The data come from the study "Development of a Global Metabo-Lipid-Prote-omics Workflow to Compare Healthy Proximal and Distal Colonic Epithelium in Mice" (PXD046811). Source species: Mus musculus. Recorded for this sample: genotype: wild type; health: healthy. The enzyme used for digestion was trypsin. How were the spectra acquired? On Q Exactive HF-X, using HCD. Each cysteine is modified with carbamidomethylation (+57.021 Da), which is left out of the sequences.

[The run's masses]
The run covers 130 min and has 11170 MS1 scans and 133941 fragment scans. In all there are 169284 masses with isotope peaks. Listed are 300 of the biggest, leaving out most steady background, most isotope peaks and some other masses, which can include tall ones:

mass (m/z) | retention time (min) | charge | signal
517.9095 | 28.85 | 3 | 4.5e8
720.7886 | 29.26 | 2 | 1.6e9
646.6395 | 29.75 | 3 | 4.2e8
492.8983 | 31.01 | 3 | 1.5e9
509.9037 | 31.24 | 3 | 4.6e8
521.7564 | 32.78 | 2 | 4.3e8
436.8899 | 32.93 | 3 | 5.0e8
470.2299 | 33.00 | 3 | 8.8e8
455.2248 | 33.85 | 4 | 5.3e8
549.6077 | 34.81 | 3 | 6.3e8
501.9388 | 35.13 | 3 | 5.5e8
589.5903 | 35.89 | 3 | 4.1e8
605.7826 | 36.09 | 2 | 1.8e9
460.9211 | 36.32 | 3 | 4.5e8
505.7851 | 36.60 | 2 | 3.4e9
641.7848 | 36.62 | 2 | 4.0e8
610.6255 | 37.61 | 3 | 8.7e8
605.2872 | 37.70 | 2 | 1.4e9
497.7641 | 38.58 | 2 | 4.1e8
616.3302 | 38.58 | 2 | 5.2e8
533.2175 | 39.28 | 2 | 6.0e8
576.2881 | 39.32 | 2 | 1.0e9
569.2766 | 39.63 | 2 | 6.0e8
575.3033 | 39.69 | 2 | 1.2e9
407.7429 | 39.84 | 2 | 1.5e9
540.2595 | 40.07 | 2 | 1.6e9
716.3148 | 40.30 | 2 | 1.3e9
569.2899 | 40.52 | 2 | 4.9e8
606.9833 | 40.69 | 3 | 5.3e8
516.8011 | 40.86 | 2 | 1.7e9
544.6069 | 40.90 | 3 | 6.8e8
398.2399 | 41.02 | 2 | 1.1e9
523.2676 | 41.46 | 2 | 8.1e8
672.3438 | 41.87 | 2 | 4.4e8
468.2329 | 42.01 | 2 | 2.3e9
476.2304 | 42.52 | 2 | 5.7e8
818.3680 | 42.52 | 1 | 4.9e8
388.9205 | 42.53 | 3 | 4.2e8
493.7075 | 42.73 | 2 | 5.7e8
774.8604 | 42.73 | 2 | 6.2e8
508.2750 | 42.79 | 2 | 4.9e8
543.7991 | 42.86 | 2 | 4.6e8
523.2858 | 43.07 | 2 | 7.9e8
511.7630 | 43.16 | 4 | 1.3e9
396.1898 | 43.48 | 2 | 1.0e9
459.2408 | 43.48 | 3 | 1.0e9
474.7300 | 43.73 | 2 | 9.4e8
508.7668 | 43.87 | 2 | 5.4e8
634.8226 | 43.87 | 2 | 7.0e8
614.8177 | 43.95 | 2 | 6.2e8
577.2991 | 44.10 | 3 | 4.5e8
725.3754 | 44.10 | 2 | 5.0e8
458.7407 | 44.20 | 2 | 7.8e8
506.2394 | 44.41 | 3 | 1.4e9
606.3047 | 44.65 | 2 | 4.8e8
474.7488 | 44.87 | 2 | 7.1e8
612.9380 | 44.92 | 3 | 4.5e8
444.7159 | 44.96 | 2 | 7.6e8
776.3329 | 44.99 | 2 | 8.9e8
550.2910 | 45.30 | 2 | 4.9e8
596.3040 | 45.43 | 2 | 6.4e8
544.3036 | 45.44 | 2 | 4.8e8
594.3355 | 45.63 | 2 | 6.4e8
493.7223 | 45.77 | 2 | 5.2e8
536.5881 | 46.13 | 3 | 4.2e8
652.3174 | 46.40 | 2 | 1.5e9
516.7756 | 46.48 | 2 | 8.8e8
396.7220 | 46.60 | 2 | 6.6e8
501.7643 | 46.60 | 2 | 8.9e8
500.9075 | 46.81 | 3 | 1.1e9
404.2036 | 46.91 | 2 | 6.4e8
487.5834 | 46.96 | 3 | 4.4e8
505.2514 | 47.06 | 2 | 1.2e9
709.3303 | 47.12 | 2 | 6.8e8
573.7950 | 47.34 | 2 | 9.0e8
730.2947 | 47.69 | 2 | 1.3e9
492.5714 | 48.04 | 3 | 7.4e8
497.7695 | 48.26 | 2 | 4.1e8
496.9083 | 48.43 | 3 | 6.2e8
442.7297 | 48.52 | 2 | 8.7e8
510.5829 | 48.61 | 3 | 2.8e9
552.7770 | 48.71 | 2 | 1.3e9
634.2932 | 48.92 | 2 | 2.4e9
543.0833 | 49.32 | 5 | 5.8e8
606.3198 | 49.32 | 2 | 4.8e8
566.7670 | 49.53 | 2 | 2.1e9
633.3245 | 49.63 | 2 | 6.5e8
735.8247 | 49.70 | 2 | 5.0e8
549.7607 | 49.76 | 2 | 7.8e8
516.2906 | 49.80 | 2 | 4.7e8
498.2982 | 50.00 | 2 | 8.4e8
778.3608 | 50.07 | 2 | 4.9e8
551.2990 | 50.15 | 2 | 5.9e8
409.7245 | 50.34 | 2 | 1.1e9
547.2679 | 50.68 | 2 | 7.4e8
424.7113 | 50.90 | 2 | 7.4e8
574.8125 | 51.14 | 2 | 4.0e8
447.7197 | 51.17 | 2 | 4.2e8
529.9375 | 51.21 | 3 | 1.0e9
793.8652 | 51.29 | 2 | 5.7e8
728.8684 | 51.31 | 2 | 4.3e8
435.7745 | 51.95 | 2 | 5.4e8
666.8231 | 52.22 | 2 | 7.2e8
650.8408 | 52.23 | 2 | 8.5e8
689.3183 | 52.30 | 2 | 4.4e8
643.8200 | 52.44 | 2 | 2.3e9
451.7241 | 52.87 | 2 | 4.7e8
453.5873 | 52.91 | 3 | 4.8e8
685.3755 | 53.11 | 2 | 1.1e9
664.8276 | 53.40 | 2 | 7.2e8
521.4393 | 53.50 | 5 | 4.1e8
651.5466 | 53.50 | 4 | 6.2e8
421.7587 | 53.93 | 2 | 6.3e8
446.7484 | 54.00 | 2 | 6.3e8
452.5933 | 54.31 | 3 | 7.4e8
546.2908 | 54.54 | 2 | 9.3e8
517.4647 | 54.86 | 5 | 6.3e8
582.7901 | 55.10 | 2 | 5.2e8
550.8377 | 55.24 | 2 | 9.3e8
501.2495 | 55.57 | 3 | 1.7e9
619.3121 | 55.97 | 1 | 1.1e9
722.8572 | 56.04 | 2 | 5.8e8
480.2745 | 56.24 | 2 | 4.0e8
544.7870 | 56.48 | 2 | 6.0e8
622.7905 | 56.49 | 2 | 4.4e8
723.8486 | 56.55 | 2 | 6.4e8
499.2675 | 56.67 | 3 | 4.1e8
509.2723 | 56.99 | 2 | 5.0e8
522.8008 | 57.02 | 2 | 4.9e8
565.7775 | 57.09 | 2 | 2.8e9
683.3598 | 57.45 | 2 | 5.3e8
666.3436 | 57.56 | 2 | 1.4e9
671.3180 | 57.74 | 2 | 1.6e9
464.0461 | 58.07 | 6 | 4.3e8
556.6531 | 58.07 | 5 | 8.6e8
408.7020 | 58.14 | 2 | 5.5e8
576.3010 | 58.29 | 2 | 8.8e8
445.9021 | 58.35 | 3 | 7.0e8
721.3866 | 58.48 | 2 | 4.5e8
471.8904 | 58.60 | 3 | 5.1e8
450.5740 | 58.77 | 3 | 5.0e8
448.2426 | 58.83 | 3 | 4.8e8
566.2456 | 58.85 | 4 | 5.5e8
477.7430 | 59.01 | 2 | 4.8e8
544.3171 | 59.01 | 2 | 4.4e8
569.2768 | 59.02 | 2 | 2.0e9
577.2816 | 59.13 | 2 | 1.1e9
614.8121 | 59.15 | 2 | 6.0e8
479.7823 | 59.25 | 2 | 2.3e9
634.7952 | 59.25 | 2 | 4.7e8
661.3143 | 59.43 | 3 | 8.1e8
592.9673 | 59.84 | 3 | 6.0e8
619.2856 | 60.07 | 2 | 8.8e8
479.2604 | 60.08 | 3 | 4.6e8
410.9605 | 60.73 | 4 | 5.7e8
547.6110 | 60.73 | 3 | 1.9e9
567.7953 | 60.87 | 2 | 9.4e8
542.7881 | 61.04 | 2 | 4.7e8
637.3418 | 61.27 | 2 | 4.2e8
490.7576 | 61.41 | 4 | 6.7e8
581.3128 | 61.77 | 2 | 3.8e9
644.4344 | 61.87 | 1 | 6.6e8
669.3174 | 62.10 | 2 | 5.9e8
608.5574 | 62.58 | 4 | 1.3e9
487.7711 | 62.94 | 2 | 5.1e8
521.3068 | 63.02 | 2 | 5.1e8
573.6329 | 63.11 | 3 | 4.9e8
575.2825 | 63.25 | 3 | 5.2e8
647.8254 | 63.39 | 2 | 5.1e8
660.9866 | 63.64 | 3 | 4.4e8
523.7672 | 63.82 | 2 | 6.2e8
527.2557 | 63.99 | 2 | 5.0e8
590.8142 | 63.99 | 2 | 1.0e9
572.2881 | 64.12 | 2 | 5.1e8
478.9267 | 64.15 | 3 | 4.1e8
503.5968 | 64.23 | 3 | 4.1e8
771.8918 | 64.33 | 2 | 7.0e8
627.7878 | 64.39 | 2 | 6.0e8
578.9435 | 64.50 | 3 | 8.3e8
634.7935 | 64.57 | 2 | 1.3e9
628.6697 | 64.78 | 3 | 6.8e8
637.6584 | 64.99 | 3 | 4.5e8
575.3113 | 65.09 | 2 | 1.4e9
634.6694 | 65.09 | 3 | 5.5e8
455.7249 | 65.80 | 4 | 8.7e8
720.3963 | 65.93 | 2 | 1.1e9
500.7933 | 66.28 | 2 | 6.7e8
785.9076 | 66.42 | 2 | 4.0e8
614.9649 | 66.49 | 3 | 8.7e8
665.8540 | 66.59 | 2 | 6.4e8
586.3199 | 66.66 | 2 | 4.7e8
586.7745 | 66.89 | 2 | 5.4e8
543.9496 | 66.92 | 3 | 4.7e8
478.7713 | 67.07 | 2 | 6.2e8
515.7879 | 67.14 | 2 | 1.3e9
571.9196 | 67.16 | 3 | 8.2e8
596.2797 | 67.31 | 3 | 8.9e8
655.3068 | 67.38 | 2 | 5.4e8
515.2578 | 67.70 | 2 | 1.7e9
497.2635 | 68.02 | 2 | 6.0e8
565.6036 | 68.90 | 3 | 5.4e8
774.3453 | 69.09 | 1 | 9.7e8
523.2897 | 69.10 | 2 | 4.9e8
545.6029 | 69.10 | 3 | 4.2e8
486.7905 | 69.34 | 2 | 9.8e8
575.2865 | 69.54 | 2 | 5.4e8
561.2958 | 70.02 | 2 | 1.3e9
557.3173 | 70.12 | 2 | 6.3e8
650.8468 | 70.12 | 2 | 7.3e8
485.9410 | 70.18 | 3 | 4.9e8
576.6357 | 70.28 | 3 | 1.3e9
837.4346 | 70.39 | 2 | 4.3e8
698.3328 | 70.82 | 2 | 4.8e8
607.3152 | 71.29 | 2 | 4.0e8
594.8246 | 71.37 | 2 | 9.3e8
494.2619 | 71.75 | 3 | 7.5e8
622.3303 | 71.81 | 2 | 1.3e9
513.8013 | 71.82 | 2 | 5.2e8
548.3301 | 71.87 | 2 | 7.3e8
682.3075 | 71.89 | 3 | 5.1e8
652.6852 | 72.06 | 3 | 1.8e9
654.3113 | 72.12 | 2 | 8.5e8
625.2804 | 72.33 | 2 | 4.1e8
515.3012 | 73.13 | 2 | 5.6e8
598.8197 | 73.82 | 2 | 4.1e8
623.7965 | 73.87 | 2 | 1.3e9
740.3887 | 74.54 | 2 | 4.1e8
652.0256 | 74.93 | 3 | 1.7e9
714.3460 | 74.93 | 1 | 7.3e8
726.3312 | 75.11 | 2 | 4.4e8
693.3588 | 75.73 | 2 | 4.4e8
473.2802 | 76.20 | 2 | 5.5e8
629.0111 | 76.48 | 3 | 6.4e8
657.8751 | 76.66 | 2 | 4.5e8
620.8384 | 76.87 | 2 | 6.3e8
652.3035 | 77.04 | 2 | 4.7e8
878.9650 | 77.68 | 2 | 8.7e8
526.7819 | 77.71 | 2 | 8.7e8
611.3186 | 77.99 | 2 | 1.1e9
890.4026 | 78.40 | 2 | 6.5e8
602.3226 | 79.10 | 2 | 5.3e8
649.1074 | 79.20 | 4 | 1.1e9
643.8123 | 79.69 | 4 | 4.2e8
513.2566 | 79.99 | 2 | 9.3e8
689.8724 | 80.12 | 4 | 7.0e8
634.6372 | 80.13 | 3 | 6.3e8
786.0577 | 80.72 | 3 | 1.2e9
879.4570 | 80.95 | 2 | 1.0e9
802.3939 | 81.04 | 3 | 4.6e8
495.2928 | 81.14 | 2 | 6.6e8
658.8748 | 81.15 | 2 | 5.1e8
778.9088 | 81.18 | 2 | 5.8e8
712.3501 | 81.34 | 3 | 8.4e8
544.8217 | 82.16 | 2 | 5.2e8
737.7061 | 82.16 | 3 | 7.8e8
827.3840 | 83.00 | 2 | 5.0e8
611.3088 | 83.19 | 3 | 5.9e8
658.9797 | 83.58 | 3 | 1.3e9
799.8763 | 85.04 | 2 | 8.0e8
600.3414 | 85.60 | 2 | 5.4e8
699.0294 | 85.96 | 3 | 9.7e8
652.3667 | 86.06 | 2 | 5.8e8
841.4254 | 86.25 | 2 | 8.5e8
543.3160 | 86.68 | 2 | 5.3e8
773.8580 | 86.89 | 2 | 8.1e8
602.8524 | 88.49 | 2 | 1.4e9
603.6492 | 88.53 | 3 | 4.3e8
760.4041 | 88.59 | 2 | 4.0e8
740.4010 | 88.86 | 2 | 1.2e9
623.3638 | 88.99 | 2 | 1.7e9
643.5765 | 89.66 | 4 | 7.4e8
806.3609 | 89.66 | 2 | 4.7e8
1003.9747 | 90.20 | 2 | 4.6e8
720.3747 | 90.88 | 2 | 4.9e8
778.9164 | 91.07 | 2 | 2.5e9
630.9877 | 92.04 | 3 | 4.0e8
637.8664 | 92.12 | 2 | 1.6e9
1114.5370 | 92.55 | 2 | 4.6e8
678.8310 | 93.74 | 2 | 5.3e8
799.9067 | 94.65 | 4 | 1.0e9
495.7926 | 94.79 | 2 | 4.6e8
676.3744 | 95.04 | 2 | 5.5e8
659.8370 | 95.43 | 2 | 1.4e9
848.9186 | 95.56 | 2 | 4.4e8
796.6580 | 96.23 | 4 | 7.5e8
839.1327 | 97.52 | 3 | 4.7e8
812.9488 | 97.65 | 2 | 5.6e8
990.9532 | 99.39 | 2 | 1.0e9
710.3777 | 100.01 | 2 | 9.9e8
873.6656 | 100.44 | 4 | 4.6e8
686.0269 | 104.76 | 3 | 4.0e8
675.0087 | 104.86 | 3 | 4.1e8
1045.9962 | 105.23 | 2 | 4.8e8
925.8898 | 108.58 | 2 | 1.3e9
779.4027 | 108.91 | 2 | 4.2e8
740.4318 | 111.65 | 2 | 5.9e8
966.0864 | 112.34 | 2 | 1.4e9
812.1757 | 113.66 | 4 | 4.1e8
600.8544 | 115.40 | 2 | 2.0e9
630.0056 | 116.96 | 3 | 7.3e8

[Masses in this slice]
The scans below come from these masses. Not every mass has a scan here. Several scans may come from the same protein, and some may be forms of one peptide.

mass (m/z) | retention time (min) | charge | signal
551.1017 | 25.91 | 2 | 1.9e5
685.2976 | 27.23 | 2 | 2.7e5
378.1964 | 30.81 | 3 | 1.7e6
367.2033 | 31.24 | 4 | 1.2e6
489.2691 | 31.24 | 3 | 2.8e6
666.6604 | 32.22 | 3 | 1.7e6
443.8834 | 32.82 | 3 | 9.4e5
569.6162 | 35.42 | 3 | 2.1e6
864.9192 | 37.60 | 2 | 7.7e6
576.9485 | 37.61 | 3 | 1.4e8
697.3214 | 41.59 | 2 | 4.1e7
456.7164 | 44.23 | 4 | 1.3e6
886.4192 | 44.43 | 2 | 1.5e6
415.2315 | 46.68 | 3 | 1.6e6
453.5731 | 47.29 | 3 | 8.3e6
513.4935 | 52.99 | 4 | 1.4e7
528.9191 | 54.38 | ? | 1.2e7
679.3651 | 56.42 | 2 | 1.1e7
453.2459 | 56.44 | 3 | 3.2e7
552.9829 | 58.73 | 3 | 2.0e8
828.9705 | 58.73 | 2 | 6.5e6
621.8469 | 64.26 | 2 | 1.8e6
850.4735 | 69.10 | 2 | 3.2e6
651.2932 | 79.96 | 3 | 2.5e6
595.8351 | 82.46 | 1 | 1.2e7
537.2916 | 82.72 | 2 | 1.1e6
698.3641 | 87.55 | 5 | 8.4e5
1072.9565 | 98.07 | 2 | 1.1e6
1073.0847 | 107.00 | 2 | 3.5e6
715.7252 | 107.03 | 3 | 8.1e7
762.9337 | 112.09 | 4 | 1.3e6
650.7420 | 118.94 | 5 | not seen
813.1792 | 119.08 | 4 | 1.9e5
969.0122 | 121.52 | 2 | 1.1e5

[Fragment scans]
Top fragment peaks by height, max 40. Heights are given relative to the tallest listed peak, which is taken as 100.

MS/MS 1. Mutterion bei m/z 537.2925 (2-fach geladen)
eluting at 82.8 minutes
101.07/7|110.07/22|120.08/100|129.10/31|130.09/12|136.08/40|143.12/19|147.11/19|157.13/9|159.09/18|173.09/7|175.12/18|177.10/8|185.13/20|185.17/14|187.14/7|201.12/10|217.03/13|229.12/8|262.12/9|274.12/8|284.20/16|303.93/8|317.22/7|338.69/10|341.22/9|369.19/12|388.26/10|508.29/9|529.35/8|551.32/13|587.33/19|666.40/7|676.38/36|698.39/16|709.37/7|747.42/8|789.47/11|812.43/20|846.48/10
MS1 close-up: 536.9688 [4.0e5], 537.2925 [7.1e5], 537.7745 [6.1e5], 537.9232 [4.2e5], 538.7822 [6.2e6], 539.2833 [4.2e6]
Sequences that fit:
  NGAFALLDPR (weak)
  KNAWLQADK (very weak)
The evidence is split between these peptides.
Protein: Protein SPMIP1 (Spmip1, B9EJX3), if the peptide is right
Fragment matches (first sequence):
| m/z | ion |
|---|---|
| 175.12 | y1 |
| 369.19 | y3-H2O |
| 666.40 | y6-H2O |
| 120.08 | imm(F) |

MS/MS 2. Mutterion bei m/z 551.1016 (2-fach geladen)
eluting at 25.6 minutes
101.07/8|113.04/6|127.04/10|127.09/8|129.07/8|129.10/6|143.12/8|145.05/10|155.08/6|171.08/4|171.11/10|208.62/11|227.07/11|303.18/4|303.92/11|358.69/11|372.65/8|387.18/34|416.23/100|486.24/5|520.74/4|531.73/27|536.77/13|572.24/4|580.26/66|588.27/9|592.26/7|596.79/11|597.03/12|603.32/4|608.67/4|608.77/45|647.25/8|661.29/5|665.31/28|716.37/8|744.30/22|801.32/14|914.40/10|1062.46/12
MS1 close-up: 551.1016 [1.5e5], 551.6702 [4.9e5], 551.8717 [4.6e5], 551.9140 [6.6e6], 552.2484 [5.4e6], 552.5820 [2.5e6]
Sequences that fit: unidentified

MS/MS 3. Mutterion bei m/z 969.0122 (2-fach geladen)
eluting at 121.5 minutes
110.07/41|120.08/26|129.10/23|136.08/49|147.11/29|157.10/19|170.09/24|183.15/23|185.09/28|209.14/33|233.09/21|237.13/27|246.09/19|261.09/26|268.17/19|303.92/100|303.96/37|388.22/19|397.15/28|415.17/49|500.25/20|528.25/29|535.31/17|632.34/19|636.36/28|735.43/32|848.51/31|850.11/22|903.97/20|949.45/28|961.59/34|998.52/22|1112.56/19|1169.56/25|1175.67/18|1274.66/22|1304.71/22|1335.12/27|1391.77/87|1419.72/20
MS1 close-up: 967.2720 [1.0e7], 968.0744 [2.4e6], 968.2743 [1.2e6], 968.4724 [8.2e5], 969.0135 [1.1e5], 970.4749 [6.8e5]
Sequences that fit:
  EMATISEDVIIVTSSLTK (very strong)
Protein: Coatomer subunit gamma-2 (Copg2, Q9QXK3)
Fragment matches:
| m/z | ion |
|---|---|
| 147.11 | y1 |
| 535.31 | y5 |
| 636.36 | y6 |
| 735.43 | y7 |
| 848.51 | y8 |
| 961.59 | y9 |
| 1175.67 | y11 |
| 1304.71 | y12 |
| 1391.77 | y13 |
| 261.09 | b2 |
| 129.10 | y1-H2O |
| 415.17 | b4-H2O |
| 528.25 | b5-H2O |
| 233.09 | a2 |

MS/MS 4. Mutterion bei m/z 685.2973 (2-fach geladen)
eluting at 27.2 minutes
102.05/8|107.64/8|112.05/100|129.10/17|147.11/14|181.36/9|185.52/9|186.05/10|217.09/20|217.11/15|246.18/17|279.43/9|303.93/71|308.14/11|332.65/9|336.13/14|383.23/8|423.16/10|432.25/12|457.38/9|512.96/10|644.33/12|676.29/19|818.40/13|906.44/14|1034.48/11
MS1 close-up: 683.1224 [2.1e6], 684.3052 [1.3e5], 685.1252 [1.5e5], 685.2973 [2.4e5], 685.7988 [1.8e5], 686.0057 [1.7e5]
Sequences that fit:
  (-17.03)-QSHSESSPDGEVK (very strong)
Protein: Serine/arginine repetitive matrix protein 2 (Srrm2, Q8BTI8)
Fragment matches:
| m/z | ion |
|---|---|
| 147.11 | y1 |
| 246.18 | y2 |
| 432.25 | y4 |
| 644.33 | y6 |
| 818.40 | y8 |
| 1034.48 | y10 |
| 336.13 | b3 |
| 423.16 | b4 |
| 129.10 | y1-H2O |
| 308.14 | a3 |
| 676.29 | precursor-H2O^2 |

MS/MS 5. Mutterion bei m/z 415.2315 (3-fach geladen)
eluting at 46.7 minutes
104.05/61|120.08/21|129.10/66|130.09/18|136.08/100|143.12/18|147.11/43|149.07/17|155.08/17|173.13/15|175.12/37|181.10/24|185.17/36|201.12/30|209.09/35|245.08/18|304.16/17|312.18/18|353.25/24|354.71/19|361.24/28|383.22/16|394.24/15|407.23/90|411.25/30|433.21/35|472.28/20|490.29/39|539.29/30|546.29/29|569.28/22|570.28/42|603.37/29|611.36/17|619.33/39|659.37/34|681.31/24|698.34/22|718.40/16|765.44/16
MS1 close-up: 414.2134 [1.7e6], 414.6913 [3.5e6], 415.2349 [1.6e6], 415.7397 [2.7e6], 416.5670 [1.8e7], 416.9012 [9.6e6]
Sequences that fit:
  VTNQLQYLHK (weak)
Protein: Bromodomain-containing protein 2 (Brd2, Q7JJ13), if the peptide is right
Fragment matches:
| m/z | ion |
|---|---|
| 147.11 | y1 |
| 201.12 | b2 |
| 129.10 | y1-H2O |
| 130.09 | y1-NH3 |
| 173.13 | a2 |
| 136.08 | imm(Y) |

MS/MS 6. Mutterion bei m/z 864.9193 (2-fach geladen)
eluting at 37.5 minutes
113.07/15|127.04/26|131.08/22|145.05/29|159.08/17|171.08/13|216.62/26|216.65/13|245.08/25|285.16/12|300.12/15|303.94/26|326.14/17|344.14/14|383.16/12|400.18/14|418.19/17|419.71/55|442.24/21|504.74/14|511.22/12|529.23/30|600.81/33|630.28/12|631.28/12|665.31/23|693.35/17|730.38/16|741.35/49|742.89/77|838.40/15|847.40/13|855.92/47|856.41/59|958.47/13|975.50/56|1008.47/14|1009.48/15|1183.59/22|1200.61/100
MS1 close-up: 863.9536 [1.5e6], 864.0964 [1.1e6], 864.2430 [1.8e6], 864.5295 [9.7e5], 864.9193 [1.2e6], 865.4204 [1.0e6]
Sequences that fit:
  EDVGQPQPGRENFQK (strong)
Protein: Transgelin-2 (Tagln2, Q9WVA4)
Fragment matches:
| m/z | ion |
|---|---|
| 975.50 | y8 |
| 1200.61 | y10 |
| 600.81 | y10^2 |
| 693.35 | y12^2 |
| 742.89 | y13^2 |
| 245.08 | b2 |
| 344.14 | b3 |
| 529.23 | b5 |
| 958.47 | y8-NH3 |
| 1183.59 | y10-NH3 |
| 326.14 | b3-H2O |
| 383.16 | b4-H2O |
| 511.22 | b5-H2O |
| 855.92 | precursor-H2O^2 |
| 856.41 | precursor-NH3^2 |
| 285.16 | internal VGQ |
| 400.18 | internal DVGQ |

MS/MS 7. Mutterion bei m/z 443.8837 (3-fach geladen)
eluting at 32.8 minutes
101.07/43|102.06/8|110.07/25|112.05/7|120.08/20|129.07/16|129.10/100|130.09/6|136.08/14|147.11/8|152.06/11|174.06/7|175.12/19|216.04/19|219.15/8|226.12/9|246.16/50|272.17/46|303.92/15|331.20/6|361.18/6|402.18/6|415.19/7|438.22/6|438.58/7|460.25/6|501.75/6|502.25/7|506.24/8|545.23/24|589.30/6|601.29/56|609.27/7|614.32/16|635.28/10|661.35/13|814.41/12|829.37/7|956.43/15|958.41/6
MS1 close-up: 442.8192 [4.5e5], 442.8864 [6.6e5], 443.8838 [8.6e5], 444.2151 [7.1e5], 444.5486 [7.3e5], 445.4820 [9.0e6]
Sequences that fit:
  GAGNRPGMEVDAR (very strong)
Protein: Dihydropyrimidinase-like 3 (Dpysl3, E9PWE8)
Fragment matches:
| m/z | ion |
|---|---|
| 175.12 | y1 |
| 246.16 | y2 |
| 361.18 | y3 |
| 460.25 | y4 |
| 589.30 | y5 |
| 601.29 | y11^2 |
| 129.07 | b2 |
| 101.07 | a2 |
| 438.22 | precursor-NH3^3 |
| 415.19 | internal EVDA |
| 102.06 | imm(E) |

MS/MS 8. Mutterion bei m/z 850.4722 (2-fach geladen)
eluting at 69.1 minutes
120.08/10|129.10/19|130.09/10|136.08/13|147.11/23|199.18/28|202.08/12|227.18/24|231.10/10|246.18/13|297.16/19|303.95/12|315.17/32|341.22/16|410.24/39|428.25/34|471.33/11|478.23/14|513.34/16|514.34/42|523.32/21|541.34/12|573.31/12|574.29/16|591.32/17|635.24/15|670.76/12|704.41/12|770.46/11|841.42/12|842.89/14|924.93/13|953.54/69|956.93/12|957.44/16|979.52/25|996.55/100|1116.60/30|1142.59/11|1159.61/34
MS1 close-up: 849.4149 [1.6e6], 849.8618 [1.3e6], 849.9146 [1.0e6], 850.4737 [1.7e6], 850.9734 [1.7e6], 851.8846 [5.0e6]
Sequences that fit:
  LINSLYPEGQAPVK(+43.01)K (strong)
Protein: Transgelin-2 (Tagln2, Q9WVA4)
Fragment matches:
| m/z | ion |
|---|---|
| 147.11 | y1 |
| 514.34 | y4 |
| 770.46 | y7 |
| 996.55 | y9 |
| 1159.61 | y10 |
| 227.18 | b2 |
| 341.22 | b3 |
| 428.25 | b4 |
| 541.34 | b5 |
| 129.10 | y1-H2O |
| 130.09 | y1-NH3 |
| 979.52 | y9-NH3 |
| 1142.59 | y10-NH3 |
| 410.24 | b4-H2O |
| 523.32 | b5-H2O |
| 199.18 | a2 |
| 513.34 | a5 |
| 202.08 | internal NS |
| 297.16 | internal QAP |
| 315.17 | internal INS |
| 478.23 | internal NSLY |
| 136.08 | imm(Y) |

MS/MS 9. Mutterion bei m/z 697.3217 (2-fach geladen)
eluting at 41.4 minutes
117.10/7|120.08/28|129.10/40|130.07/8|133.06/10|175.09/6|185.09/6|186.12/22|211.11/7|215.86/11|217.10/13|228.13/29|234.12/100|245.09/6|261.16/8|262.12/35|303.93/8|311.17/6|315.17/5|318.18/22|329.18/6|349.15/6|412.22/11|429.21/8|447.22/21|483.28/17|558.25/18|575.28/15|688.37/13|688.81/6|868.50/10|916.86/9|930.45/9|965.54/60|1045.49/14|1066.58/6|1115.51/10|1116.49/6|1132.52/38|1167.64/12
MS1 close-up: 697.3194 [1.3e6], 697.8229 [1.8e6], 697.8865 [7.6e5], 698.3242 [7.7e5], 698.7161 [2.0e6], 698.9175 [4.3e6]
Sequences that fit:
  NFSDNQLQEGKN (very strong)
Protein: Transgelin-2 (Tagln2, Q9WVA4)
Fragment matches:
| m/z | ion |
|---|---|
| 133.06 | y1 |
| 261.16 | y2 |
| 318.18 | y3 |
| 447.22 | y4 |
| 575.28 | y5 |
| 688.37 | y6 |
| 930.45 | y8 |
| 1045.49 | y9 |
| 1132.52 | y10 |
| 262.12 | b2 |
| 349.15 | b3 |
| 429.21 | y4-H2O |
| 558.25 | y5-NH3 |
| 245.09 | b2-NH3 |
| 234.12 | a2 |
| 688.81 | precursor-NH3^2 |
| 186.12 | internal GK |
| 315.17 | internal EGK |
| 120.08 | imm(F) |

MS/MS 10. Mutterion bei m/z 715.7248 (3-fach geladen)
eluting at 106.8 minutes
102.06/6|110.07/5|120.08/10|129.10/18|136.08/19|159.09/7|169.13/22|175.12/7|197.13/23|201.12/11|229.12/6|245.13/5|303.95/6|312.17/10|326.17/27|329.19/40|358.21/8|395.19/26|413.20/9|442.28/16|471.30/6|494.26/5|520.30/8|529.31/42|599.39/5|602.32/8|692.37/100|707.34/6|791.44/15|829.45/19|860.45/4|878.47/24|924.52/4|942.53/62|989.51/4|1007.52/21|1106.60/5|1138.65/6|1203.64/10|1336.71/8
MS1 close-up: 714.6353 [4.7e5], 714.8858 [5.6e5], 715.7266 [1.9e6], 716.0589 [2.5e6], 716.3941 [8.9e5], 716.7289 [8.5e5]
Sequences that fit:
  DLDKPFLLPVESVYSIPGR (very strong)
Protein: Elongation factor Tu, mitochondrial (Tufm, Q8BFR5)
Fragment matches:
| m/z | ion |
|---|---|
| 175.12 | y1 |
| 329.19 | y3 |
| 442.28 | y4 |
| 529.31 | y5 |
| 692.37 | y6 |
| 791.44 | y7 |
| 878.47 | y8 |
| 1007.52 | y9 |
| 1106.60 | y10 |
| 1203.64 | y11 |
| 602.32 | y11^2 |
| 229.12 | b2 |
| 829.45 | b7 |
| 942.53 | b8 |
| 520.30 | b9^2 |
| 1138.65 | b10 |
| 312.17 | y3-NH3 |
| 989.51 | y9-H2O |
| 924.52 | b8-H2O |
| 1336.71 | b12-H2O |
| 201.12 | a2 |
| 169.13 | internal PV-CO |
| 197.13 | internal PV |
| 245.13 | internal PF |
| 326.17 | internal PVE |
| 358.21 | internal PFL |
| 413.20 | internal PVES |
| 471.30 | internal PFLL |
| 102.06 | imm(E) |
| 120.08 | imm(F) |
| 136.08 | imm(Y) |

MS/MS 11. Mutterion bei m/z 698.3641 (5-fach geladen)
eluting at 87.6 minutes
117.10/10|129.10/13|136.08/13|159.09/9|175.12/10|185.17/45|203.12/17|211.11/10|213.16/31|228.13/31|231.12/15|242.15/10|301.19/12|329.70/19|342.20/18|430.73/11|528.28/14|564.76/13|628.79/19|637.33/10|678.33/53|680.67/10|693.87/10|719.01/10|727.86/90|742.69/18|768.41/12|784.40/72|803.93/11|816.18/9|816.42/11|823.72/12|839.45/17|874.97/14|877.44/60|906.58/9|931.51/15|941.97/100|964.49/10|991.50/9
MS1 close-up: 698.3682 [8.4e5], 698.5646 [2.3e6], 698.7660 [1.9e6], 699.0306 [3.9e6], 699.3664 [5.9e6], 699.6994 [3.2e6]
Sequences that fit:
  VQLQKPLVLNEADNTDWHLLQGDSDVRVER (strong)
Protein: Kunitz-type protease inhibitor 1 (Spint1, Q9R097)
Fragment matches:
| m/z | ion |
|---|---|
| 175.12 | y1 |
| 329.70 | y5^2 |
| 430.73 | y7^2 |
| 637.33 | y11^2 |
| 693.87 | y12^2 |
| 680.67 | y17^3 |
| 719.01 | y18^3 |
| 742.69 | y19^3 |
| 823.72 | y21^3 |
| 964.49 | y25^3 |
| 228.13 | b2 |
| 906.58 | b8 |
| 211.11 | b2-NH3 |
| 159.09 | imm(W) |

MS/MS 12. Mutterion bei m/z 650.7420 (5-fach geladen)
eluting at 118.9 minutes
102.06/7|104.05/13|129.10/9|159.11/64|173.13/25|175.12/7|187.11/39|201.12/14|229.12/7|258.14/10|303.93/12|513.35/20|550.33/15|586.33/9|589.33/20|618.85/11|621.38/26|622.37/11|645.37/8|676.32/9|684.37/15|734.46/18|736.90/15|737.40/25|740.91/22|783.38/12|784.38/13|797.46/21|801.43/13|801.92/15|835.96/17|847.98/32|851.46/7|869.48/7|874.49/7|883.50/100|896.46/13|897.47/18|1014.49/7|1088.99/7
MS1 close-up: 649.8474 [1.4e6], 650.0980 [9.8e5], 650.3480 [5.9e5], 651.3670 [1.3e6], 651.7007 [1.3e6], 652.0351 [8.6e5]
Sequences that fit:
  QALEDLEKTSGHDHPDVATMLNILALVYR (weak)
Protein: Kinesin light chain 1 (Klc1, O88447) (or a close relative), if the peptide is right
Fragment matches:
| m/z | ion |
|---|---|
| 175.12 | y1 |
| 550.33 | y4 |
| 621.38 | y5 |
| 734.46 | y6 |
| 645.37 | y11-NH3^2 |
| 835.96 | y15-H2O^2 |
| 1014.49 | b19-NH3^2 |
| 102.06 | imm(E) |
| 104.05 | imm(M) |

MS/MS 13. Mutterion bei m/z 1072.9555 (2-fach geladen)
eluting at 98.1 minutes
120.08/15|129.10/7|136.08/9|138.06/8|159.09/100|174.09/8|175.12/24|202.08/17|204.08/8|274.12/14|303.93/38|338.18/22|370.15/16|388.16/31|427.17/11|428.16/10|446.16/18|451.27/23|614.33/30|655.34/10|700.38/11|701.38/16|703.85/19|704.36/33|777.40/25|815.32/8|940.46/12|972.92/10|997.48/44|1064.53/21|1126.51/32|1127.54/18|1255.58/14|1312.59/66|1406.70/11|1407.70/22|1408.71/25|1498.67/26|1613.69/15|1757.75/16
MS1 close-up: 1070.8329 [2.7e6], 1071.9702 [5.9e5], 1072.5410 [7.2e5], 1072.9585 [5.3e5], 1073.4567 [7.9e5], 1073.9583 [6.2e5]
Sequences that fit:
  NSWGSDWGEEGYYYLYR (very strong)
Protein: Cathepsin F (Ctsf, Q9R013)
Fragment matches:
| m/z | ion |
|---|---|
| 175.12 | y1 |
| 338.18 | y2 |
| 451.27 | y3 |
| 614.33 | y4 |
| 777.40 | y5 |
| 940.46 | y6 |
| 997.48 | y7 |
| 1126.51 | y8 |
| 1255.58 | y9 |
| 1312.59 | y10 |
| 1498.67 | y11 |
| 1613.69 | y12 |
| 1757.75 | y14 |
| 202.08 | b2 |
| 388.16 | b3 |
| 370.15 | b3-H2O |
| 427.17 | b4-H2O |
| 428.16 | b4-NH3 |
| 815.32 | b7-H2O |
| 174.09 | a2 |
| 274.12 | internal SW |
| 136.08 | imm(Y) |
| 159.09 | imm(W) |

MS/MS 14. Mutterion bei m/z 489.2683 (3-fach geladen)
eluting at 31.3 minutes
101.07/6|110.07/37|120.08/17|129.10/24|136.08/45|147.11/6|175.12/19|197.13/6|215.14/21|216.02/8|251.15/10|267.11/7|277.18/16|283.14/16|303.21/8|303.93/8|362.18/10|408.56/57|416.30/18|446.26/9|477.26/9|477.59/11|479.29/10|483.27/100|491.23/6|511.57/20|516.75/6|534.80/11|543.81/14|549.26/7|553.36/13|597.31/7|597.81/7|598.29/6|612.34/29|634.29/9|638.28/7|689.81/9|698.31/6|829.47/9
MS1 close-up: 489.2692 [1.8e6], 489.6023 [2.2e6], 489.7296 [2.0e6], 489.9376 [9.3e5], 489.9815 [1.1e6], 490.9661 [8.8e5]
Sequences that fit:
  ELHEKFEHLKR (very strong)
Protein: Septin-8 (Septin8, Q8CHH9)
Fragment matches:
| m/z | ion |
|---|---|
| 175.12 | y1 |
| 303.21 | y2 |
| 416.30 | y3 |
| 553.36 | y4 |
| 277.18 | y4^2 |
| 829.47 | y6 |
| 479.29 | y7^2 |
| 543.81 | y8^2 |
| 612.34 | y9^2 |
| 408.56 | y9^3 |
| 446.26 | y10^3 |
| 534.80 | y8-H2O^2 |
| 362.18 | b3-H2O |
| 491.23 | b4-H2O |
| 516.75 | b8-H2O^2 |
| 215.14 | a2 |
| 483.27 | precursor-H2O^3 |
| 251.15 | internal LH |
| 267.11 | internal HE |
| 110.07 | imm(H) |
| 120.08 | imm(F) |

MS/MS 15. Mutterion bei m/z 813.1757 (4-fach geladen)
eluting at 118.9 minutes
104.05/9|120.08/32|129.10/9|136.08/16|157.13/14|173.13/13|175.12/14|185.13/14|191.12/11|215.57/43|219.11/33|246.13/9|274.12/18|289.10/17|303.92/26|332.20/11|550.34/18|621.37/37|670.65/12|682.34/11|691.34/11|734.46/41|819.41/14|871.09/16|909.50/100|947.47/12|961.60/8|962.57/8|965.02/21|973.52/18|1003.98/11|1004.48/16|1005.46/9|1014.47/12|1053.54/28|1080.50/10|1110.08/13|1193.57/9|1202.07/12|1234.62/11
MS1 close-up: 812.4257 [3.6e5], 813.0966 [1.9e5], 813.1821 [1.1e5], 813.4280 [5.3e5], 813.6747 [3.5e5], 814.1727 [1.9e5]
Sequences that fit:
  QALEDLEKTSGHDHPDVATMLNILALVYR (weak)
Protein: Kinesin light chain 1 (Klc1, O88447) (or a close relative), if the peptide is right
Fragment matches:
| m/z | ion |
|---|---|
| 175.12 | y1 |
| 550.34 | y4 |
| 621.37 | y5 |
| 734.46 | y6 |
| 1202.07 | b22^2 |
| 1014.47 | b19-NH3^2 |
| 1193.57 | b22-NH3^2 |
| 104.05 | imm(M) |
| 136.08 | imm(Y) |
Probably co-isolated: FALCQPLLLFSSLQHGYSLSR, charge 3, m/z 813.10; its peaks: b2 219.11, b3 332.20, y7 819.41, y8 947.47, y11 1234.62

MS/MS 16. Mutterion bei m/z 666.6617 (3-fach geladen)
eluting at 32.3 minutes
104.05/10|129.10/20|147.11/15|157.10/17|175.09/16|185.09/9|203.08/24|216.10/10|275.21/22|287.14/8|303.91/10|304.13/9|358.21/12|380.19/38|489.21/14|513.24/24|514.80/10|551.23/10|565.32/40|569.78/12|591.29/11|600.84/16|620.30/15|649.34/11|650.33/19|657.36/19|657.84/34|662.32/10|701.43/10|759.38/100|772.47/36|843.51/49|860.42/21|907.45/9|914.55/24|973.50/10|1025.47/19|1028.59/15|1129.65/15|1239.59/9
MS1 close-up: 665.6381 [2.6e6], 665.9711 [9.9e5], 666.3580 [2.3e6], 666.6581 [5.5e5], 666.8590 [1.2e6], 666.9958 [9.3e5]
Sequences that fit:
  SPPREGSQGELTPANSQSR (strong)
Protein: COP9 signalosome complex subunit 1 (Gps1, Q99LD4)
Fragment matches:
| m/z | ion |
|---|---|
| 591.29 | y5 |
| 662.32 | y6 |
| 759.38 | y7 |
| 380.19 | y7^2 |
| 860.42 | y8 |
| 973.50 | y9 |
| 907.45 | y17^2 |
| 185.09 | b2 |
| 1025.47 | b10 |
| 513.24 | b10^2 |
| 569.78 | b11^2 |
| 1239.59 | b12 |
| 620.30 | b12^2 |
| 157.10 | a2 |
| 216.10 | internal SQ |
Probably co-isolated: MATNAAAQNAIKK, charge 2, m/z 666.36; its peaks: y1 147.11, b2 203.08, y2 275.21, b3 304.13, b5 489.21, y6 701.43, y7 772.47, y8 843.51, y9 914.55

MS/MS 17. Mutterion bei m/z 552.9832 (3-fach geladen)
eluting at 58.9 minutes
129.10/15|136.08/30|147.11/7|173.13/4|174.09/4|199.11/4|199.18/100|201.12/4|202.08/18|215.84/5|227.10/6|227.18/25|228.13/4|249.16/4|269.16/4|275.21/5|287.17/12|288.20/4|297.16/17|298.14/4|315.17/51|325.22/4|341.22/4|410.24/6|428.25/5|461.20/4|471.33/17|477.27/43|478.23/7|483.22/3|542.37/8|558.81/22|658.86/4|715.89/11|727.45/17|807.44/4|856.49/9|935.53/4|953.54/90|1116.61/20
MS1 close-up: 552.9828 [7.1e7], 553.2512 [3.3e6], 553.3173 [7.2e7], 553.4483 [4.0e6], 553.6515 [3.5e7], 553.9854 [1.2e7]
Against scan 8, this peptide measures about 43.00 Da lighter. Shared peaks include that scan's b2, b3, b4 and y1. Moved by the same mass: scan 8's y4 to 471.33, y7 to 727.45, y9 to 953.54, y10 to 1116.61.
Sequences that fit:
  LINSLYPEGQAPVKK (very strong)
Protein: Transgelin-2 (Tagln2, Q9WVA4)
Fragment matches:
| m/z | ion |
|---|---|
| 147.11 | y1 |
| 275.21 | y2 |
| 471.33 | y4 |
| 542.37 | y5 |
| 727.45 | y7 |
| 856.49 | y8 |
| 953.54 | y9 |
| 477.27 | y9^2 |
| 1116.61 | y10 |
| 558.81 | y10^2 |
| 658.86 | y12^2 |
| 715.89 | y13^2 |
| 227.18 | b2 |
| 341.22 | b3 |
| 428.25 | b4 |
| 129.10 | y1-H2O |
| 935.53 | y9-H2O |
| 410.24 | b4-H2O |
| 199.18 | a2 |
| 173.13 | internal SL-CO |
| 174.09 | internal NS-CO |
| 199.11 | internal PE-CO |
| 201.12 | internal SL |
| 202.08 | internal NS |
| 227.10 | internal PE |
| 228.13 | internal IN |
| 297.16 | internal QAP |
| 315.17 | internal INS |
| 325.22 | internal PVK |
| 478.23 | internal NSLY |
| 483.22 | internal PEGQA |
| 136.08 | imm(Y) |

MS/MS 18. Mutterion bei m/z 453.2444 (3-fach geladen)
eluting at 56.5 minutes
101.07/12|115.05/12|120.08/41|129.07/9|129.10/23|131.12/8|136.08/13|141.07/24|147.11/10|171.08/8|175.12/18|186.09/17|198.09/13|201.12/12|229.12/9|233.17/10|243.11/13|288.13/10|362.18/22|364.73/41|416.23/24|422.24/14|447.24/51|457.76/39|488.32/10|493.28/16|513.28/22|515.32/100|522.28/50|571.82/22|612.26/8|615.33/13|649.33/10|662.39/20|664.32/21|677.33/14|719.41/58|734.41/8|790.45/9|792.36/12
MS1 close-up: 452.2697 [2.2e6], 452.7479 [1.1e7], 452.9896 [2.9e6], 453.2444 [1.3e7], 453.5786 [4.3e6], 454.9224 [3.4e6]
Sequences that fit:
  QSVEADINGLRR (very strong)
Protein: Keratin, type I cytoskeletal 10 (KRT10, P13645, Homo sapiens) (or a close relative), a common contaminant
Fragment matches:
| m/z | ion |
|---|---|
| 175.12 | y1 |
| 364.73 | y6^2 |
| 422.24 | y7^2 |
| 457.76 | y8^2 |
| 522.28 | y9^2 |
| 571.82 | y10^2 |
| 615.33 | y11^2 |
| 513.28 | y9-H2O^2 |
| 198.09 | b2-H2O |
| 612.26 | b6-H2O |
| 101.07 | a1 |
| 447.24 | precursor-H2O^3 |
Probably co-isolated: GGAGFPTGLK, charge 2, m/z 452.75; its peaks: b2 115.05, y1 147.11, b3 186.09, b4 243.11, y5 515.32, y6 662.39, y7 719.41, y8 790.45

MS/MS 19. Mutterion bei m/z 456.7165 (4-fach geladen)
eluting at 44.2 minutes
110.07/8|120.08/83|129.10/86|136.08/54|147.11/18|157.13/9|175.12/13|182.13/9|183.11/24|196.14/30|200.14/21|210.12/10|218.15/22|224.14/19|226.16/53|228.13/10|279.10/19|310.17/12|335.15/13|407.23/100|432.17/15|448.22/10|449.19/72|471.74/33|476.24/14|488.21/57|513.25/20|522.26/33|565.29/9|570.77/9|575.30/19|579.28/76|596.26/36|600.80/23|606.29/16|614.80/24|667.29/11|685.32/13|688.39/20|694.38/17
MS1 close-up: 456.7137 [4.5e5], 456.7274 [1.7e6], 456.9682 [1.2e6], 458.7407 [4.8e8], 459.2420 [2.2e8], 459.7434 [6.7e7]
Sequences that fit:
  RRELEEETNAFNCR (very strong)
Protein: Septin-8 (Septin8, Q8CHH9)
Fragment matches:
| m/z | ion |
|---|---|
| 175.12 | y1 |
| 335.15 | y2 |
| 449.19 | y3 |
| 596.26 | y4 |
| 667.29 | y5 |
| 471.74 | b7^2 |
| 522.26 | b8^2 |
| 579.28 | b9^2 |
| 614.80 | b10^2 |
| 432.17 | y3-NH3 |
| 513.25 | b8-H2O^2 |
| 570.77 | b9-NH3^2 |
| 606.29 | b10-NH3^2 |
| 120.08 | imm(F) |

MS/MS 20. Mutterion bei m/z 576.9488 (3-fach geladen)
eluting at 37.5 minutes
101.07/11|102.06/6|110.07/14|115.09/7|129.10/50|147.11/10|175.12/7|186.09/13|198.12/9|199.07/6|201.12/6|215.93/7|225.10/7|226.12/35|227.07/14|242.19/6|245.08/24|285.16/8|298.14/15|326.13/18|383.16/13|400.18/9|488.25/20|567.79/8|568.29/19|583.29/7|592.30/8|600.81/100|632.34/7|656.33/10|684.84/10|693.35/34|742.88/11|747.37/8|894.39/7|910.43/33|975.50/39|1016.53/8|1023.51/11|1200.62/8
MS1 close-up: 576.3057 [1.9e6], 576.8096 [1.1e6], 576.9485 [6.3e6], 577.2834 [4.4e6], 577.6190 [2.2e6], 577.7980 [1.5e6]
The same neutral mass as scan 6, at another charge and at about the same time. Shared peaks include scan 6's b2, y8, y10, y10^2, y12^2 and y13^2.
Sequences that fit:
  EDVGQPQPGRENFQK (strong)
Protein: Transgelin-2 (Tagln2, Q9WVA4)
Fragment matches:
| m/z | ion |
|---|---|
| 147.11 | y1 |
| 975.50 | y8 |
| 488.25 | y8^2 |
| 1200.62 | y10 |
| 600.81 | y10^2 |
| 693.35 | y12^2 |
| 742.88 | y13^2 |
| 245.08 | b2 |
| 129.10 | y1-H2O |
| 592.30 | y10-NH3^2 |
| 656.33 | y11-NH3^2 |
| 684.84 | y12-NH3^2 |
| 227.07 | b2-H2O |
| 326.13 | b3-H2O |
| 383.16 | b4-H2O |
| 102.06 | a1 |
| 186.09 | internal GQ |
| 198.12 | internal QP-CO |
| 226.12 | internal QP |
| 285.16 | internal VGQ |
| 400.18 | internal DVGQ |
| 101.07 | imm(Q) |

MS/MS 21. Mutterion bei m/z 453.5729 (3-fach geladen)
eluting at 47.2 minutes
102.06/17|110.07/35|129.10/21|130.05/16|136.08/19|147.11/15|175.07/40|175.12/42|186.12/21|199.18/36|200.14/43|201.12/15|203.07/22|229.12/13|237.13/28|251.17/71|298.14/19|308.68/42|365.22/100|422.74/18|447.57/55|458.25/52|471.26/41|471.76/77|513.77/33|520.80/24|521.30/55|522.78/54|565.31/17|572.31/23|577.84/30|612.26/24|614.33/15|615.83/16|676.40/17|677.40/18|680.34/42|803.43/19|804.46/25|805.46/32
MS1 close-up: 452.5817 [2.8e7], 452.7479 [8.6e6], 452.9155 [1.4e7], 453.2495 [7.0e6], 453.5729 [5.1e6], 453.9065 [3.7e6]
Relative to scan 18, the neutral mass is about 0.99 Da heavier. The peaks in common include scan 18's y1. Shifted by that mass, divided by the ion's charge: scan 18's y6^2 to 365.22, y7^2 to 422.74, y8^2 to 458.25, y9^2 to 522.78, y10^2 to 572.31.
Sequences that fit:
  QSVEADIN(+0.98)GLRR (very strong)
Protein: Keratin, type I cytoskeletal 10 (KRT10, P13645, Homo sapiens) (or a close relative), a common contaminant
Fragment matches:
| m/z | ion |
|---|---|
| 175.12 | y1 |
| 251.17 | y4^2 |
| 308.68 | y5^2 |
| 365.22 | y6^2 |
| 422.74 | y7^2 |
| 458.25 | y8^2 |
| 522.78 | y9^2 |
| 572.31 | y10^2 |
| 615.83 | y11^2 |
| 513.77 | y9-H2O^2 |
| 298.14 | b3-NH3 |
| 612.26 | b6-H2O |
| 447.57 | precursor-H2O^3 |
| 201.12 | internal VE-CO |
| 229.12 | internal VE |
| 102.06 | imm(E) |

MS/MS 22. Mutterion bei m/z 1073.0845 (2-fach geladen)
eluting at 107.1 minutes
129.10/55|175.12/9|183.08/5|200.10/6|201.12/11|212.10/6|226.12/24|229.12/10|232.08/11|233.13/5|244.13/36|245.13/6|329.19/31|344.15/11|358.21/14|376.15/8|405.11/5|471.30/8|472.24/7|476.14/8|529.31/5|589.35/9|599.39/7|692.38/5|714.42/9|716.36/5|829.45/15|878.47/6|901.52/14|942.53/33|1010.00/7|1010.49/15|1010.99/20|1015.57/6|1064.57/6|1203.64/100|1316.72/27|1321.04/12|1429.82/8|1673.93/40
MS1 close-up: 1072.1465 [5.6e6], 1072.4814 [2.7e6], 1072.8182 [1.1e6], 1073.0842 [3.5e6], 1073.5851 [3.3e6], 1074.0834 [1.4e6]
Same neutral mass as scan 10, at another charge and at about the same time. The peaks in common include scan 10's b7, b8, y1, y3, y5, y6, y8 and y11.
Sequences that fit:
  DLDKPFLLPVESVYSIPGR (very strong)
Protein: Elongation factor Tu, mitochondrial (Tufm, Q8BFR5)
Fragment matches:
| m/z | ion |
|---|---|
| 175.12 | y1 |
| 329.19 | y3 |
| 529.31 | y5 |
| 692.38 | y6 |
| 878.47 | y8 |
| 1203.64 | y11 |
| 1316.72 | y12 |
| 1429.82 | y13 |
| 1673.93 | y15 |
| 901.52 | y16^2 |
| 1015.57 | y18^2 |
| 229.12 | b2 |
| 344.15 | b3 |
| 472.24 | b4 |
| 716.36 | b6 |
| 829.45 | b7 |
| 942.53 | b8 |
| 201.12 | a2 |
| 1064.57 | precursor-NH3^2 |
| 244.13 | internal DK |
| 245.13 | internal PF |
| 358.21 | internal PFL |
| 471.30 | internal PFLL |

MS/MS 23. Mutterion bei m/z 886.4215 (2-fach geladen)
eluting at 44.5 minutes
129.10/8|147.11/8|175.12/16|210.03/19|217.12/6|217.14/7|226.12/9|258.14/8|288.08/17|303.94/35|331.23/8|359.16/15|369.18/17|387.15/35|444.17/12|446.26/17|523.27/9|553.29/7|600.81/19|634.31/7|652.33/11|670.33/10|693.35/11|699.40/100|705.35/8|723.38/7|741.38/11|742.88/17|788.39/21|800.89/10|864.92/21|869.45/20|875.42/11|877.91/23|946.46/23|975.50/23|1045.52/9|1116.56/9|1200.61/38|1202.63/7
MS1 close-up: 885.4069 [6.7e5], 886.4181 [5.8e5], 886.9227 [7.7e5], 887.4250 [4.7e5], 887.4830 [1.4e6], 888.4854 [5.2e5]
Sequences that fit:
  (+43.01)-EDVGQPQPGRENFQK (weak)
Protein: Transgelin-2 (Tagln2, Q9WVA4), if the peptide is right
Fragment matches:
| m/z | ion |
|---|---|
| 147.11 | y1 |
| 975.50 | y8 |
| 1200.61 | y10 |
| 600.81 | y10^2 |
| 693.35 | y12^2 |
| 742.88 | y13^2 |
| 288.08 | b2 |
| 387.15 | b3 |
| 444.17 | b4 |
| 129.10 | y1-H2O |
| 258.14 | y2-NH3 |
| 359.16 | a3 |
| 877.91 | precursor-NH3^2 |

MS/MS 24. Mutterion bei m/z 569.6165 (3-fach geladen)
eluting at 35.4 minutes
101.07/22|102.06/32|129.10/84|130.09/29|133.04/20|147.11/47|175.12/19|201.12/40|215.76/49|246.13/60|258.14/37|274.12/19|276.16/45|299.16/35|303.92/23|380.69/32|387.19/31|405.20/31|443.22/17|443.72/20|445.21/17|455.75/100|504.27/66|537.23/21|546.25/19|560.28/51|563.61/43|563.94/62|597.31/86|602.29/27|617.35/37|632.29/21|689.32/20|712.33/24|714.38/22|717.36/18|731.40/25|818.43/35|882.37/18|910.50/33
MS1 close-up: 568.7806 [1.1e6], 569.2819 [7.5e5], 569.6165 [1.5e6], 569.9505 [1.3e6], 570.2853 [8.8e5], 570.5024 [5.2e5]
Sequences that fit:
  CLKKDDESNLVEEK (very strong)
Protein: Kinesin light chain 1 (Klc1, O88447)
Fragment matches:
| m/z | ion |
|---|---|
| 147.11 | y1 |
| 276.16 | y2 |
| 405.20 | y3 |
| 504.27 | y4 |
| 617.35 | y5 |
| 731.40 | y6 |
| 818.43 | y7 |
| 717.36 | y12^2 |
| 274.12 | b2 |
| 380.69 | b6^2 |
| 445.21 | b7^2 |
| 602.29 | b10^2 |
| 129.10 | y1-H2O |
| 130.09 | y1-NH3 |
| 258.14 | y2-H2O |
| 387.19 | y3-H2O |
| 537.23 | b9-NH3^2 |
| 133.04 | a1 |
| 246.13 | a2 |
| 563.61 | precursor-H2O^3 |
| 563.94 | precursor-NH3^3 |
| 102.06 | imm(E) |

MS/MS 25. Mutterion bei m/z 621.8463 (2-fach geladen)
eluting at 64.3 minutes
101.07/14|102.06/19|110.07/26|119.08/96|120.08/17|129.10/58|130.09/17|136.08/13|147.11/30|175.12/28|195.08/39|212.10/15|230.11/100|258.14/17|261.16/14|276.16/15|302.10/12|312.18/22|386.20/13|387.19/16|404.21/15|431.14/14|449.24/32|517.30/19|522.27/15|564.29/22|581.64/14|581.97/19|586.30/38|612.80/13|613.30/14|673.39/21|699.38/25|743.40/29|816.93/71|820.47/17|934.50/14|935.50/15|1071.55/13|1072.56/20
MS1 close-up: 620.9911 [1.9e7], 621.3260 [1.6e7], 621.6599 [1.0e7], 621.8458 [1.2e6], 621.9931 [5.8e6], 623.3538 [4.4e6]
Sequences that fit:
  GVEHVVVYVNK (weak)
Protein: Elongation factor Tu, mitochondrial (Tufm, Q8BFR5), if the peptide is right
Fragment matches:
| m/z | ion |
|---|---|
| 147.11 | y1 |
| 261.16 | y2 |
| 522.27 | b5 |
| 130.09 | y1-NH3 |
| 129.10 | a2 |
| 258.14 | a3 |
| 102.06 | imm(E) |
| 110.07 | imm(H) |
| 136.08 | imm(Y) |

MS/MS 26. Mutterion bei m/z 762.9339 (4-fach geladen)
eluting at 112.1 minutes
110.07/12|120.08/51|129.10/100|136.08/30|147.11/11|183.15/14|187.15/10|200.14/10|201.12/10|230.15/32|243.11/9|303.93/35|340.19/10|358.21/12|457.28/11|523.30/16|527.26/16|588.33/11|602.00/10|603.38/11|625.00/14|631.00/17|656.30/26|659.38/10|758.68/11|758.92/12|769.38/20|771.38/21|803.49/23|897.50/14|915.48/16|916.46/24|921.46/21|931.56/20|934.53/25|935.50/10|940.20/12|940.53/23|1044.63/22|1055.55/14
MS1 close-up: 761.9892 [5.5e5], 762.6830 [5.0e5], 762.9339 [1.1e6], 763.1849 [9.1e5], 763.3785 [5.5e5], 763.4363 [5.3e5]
Sequences that fit:
  TKQVIQGLEALKNEHNSILQSLLETLK picked at isotope +1 (moderate)
  TKQVIQGLEALKN(+0.98)EHNSILQSLLETLK (very weak)
  TKQVIQGLEALKNEHN(+0.98)SILQSLLETLK (very weak)
The extra dalton could be deamidation or an isotope peak.
Protein: Kinesin light chain 1 (Klc1, O88447)
Fragment matches (first sequence):
| m/z | ion |
|---|---|
| 147.11 | y1 |
| 603.38 | y5 |
| 803.49 | y7 |
| 931.56 | y8 |
| 1044.63 | y9 |
| 897.50 | y24^3 |
| 940.20 | y25^3 |
| 230.15 | b2 |
| 358.21 | b3 |
| 457.28 | b4 |
| 602.00 | b16^3 |
| 631.00 | b17^3 |
| 129.10 | y1-H2O |
| 340.19 | b3-H2O |
| 110.07 | imm(H) |
| 940.53 | y25^3 13C |

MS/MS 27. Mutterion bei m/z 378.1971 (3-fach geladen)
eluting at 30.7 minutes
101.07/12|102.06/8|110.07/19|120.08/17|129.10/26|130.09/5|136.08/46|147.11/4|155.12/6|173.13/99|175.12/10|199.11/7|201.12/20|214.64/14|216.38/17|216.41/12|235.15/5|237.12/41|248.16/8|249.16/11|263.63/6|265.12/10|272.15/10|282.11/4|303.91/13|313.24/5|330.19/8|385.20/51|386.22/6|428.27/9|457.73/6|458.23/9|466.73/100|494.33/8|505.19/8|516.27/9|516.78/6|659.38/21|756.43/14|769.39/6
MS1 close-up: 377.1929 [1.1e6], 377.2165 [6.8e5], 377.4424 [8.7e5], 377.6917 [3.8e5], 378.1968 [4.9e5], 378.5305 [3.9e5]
Sequences that fit:
  TVYPEDRPR (very strong)
Protein: Arginine/serine-rich protein 1 (Rsrp1, Q3UC65)
Fragment matches:
| m/z | ion |
|---|---|
| 175.12 | y1 |
| 428.27 | y3 |
| 214.64 | y3^2 |
| 272.15 | y4^2 |
| 769.39 | y6 |
| 385.20 | y6^2 |
| 466.73 | y7^2 |
| 516.27 | y8^2 |
| 201.12 | b2 |
| 457.73 | y7-H2O^2 |
| 173.13 | a2 |
| 505.19 | internal YPED |
| 102.06 | imm(E) |
| 136.08 | imm(Y) |

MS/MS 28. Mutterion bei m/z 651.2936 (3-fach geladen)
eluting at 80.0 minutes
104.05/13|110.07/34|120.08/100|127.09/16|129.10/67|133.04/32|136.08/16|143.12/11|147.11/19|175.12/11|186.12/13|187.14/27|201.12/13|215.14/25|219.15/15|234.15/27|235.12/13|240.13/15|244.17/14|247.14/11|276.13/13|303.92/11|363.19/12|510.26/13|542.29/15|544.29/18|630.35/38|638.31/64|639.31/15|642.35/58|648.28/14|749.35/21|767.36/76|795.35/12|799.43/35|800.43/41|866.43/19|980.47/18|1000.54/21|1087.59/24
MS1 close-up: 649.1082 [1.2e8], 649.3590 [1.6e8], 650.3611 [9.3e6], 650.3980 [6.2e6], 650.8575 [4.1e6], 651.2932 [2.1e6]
Sequences that fit:
  QKYGGMFCNVEGAFESK (very strong)
Protein: Dihydropyrimidinase-like 3 (Dpysl3, E9PWE8)
Fragment matches:
| m/z | ion |
|---|---|
| 147.11 | y1 |
| 234.15 | y2 |
| 363.19 | y3 |
| 510.26 | y4 |
| 638.31 | y6 |
| 767.36 | y7 |
| 866.43 | y8 |
| 980.47 | y9 |
| 795.35 | b14^2 |
| 129.10 | y1-H2O |
| 749.35 | y7-H2O |
| 240.13 | b2-NH3 |
| 120.08 | b2-H2O^2 |
| 648.28 | b6-NH3 |
| 276.13 | internal GAF |
| 104.05 | imm(M) |
| 133.04 | imm(C(cam)) |
| 136.08 | imm(Y) |

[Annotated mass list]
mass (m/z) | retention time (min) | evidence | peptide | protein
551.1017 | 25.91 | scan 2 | no label | -
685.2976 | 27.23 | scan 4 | (-17.03)-QSHSESSPDGEVK | Srrm2
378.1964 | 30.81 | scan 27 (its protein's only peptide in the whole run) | TVYPEDRPR | Rsrp1 (rests on one peptide)
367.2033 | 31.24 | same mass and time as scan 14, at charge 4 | ELHEKFEHLKR | Septin8
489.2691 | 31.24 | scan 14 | ELHEKFEHLKR | Septin8
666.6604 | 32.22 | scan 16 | SPPREGSQGELTPANSQSR | Gps1
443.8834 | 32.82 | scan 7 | GAGNRPGMEVDAR | Dpysl3
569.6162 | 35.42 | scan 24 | CLKKDDESNLVEEK | Klc1
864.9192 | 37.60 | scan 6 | EDVGQPQPGRENFQK | Tagln2
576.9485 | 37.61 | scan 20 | EDVGQPQPGRENFQK | Tagln2
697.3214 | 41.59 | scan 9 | NFSDNQLQEGKN | Tagln2
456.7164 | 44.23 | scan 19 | RRELEEETNAFNCR | Septin8
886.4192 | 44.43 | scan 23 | (+43.01)-EDVGQPQPGRENFQK (only a guess) | Tagln2, if the peptide is right
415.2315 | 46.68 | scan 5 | VTNQLQYLHK (uncertain) | Brd2, if the peptide is right
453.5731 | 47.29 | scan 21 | QSVEADIN(+0.98)GLRR | KRT10 of Homo sapiens (or a close relative), a contaminant
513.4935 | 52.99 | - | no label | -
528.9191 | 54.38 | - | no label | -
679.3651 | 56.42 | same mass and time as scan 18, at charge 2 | QSVEADINGLRR | KRT10 of Homo sapiens (or a close relative), a contaminant
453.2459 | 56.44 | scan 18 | QSVEADINGLRR | KRT10 of Homo sapiens (or a close relative), a contaminant
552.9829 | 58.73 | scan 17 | LINSLYPEGQAPVKK | Tagln2
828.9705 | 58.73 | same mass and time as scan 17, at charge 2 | LINSLYPEGQAPVKK | Tagln2
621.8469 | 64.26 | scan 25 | GVEHVVVYVNK (uncertain) | Tufm, if the peptide is right
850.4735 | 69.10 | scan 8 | LINSLYPEGQAPVK(+43.01)K | Tagln2
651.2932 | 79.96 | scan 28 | QKYGGMFCNVEGAFESK | Dpysl3
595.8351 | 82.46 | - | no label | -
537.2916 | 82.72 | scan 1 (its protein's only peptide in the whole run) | NGAFALLDPR (uncertain) | Spmip1, if the peptide is right (rests on one peptide)
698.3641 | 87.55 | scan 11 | VQLQKPLVLNEADNTDWHLLQGDSDVRVER | Spint1
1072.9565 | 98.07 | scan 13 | NSWGSDWGEEGYYYLYR | Ctsf
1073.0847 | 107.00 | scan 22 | DLDKPFLLPVESVYSIPGR | Tufm
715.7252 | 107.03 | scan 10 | DLDKPFLLPVESVYSIPGR | Tufm
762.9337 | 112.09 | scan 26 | TKQVIQGLEALKNEHNSILQSLLETLK picked at isotope +1 (uncertain) | Klc1
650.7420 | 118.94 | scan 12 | QALEDLEKTSGHDHPDVATMLNILALVYR (uncertain) | Klc1 (or a close relative), if the peptide is right
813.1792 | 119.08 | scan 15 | QALEDLEKTSGHDHPDVATMLNILALVYR (uncertain) | Klc1 (or a close relative), if the peptide is right
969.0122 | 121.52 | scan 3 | EMATISEDVIIVTSSLTK | Copg2

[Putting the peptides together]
- Scans 6, 8, 9, 17 and 20: 3 peptides of Transgelin-2 (Tagln2, Q9WVA4). These scans cover residues 40-54, 65-79 and 161-172 of its 199 residues. Scan 23 may belong here too.
- Scans 7 and 28: 2 peptides of Dihydropyrimidinase-like 3 (Dpysl3, E9PWE8). These scans cover residues 32-48 and 74-86 of its 683 residues.
- Scans 14 and 19: 2 peptides of Septin-8 (Septin8, Q8CHH9). These scans cover residues 365-375 and 388-401 of its 429 residues.
- Scans 24 and 26: 2 peptides of Kinesin light chain 1 (Klc1, O88447). These scans cover residues 28-68 of its 541 residues. Scans 12 and 15 may belong here too.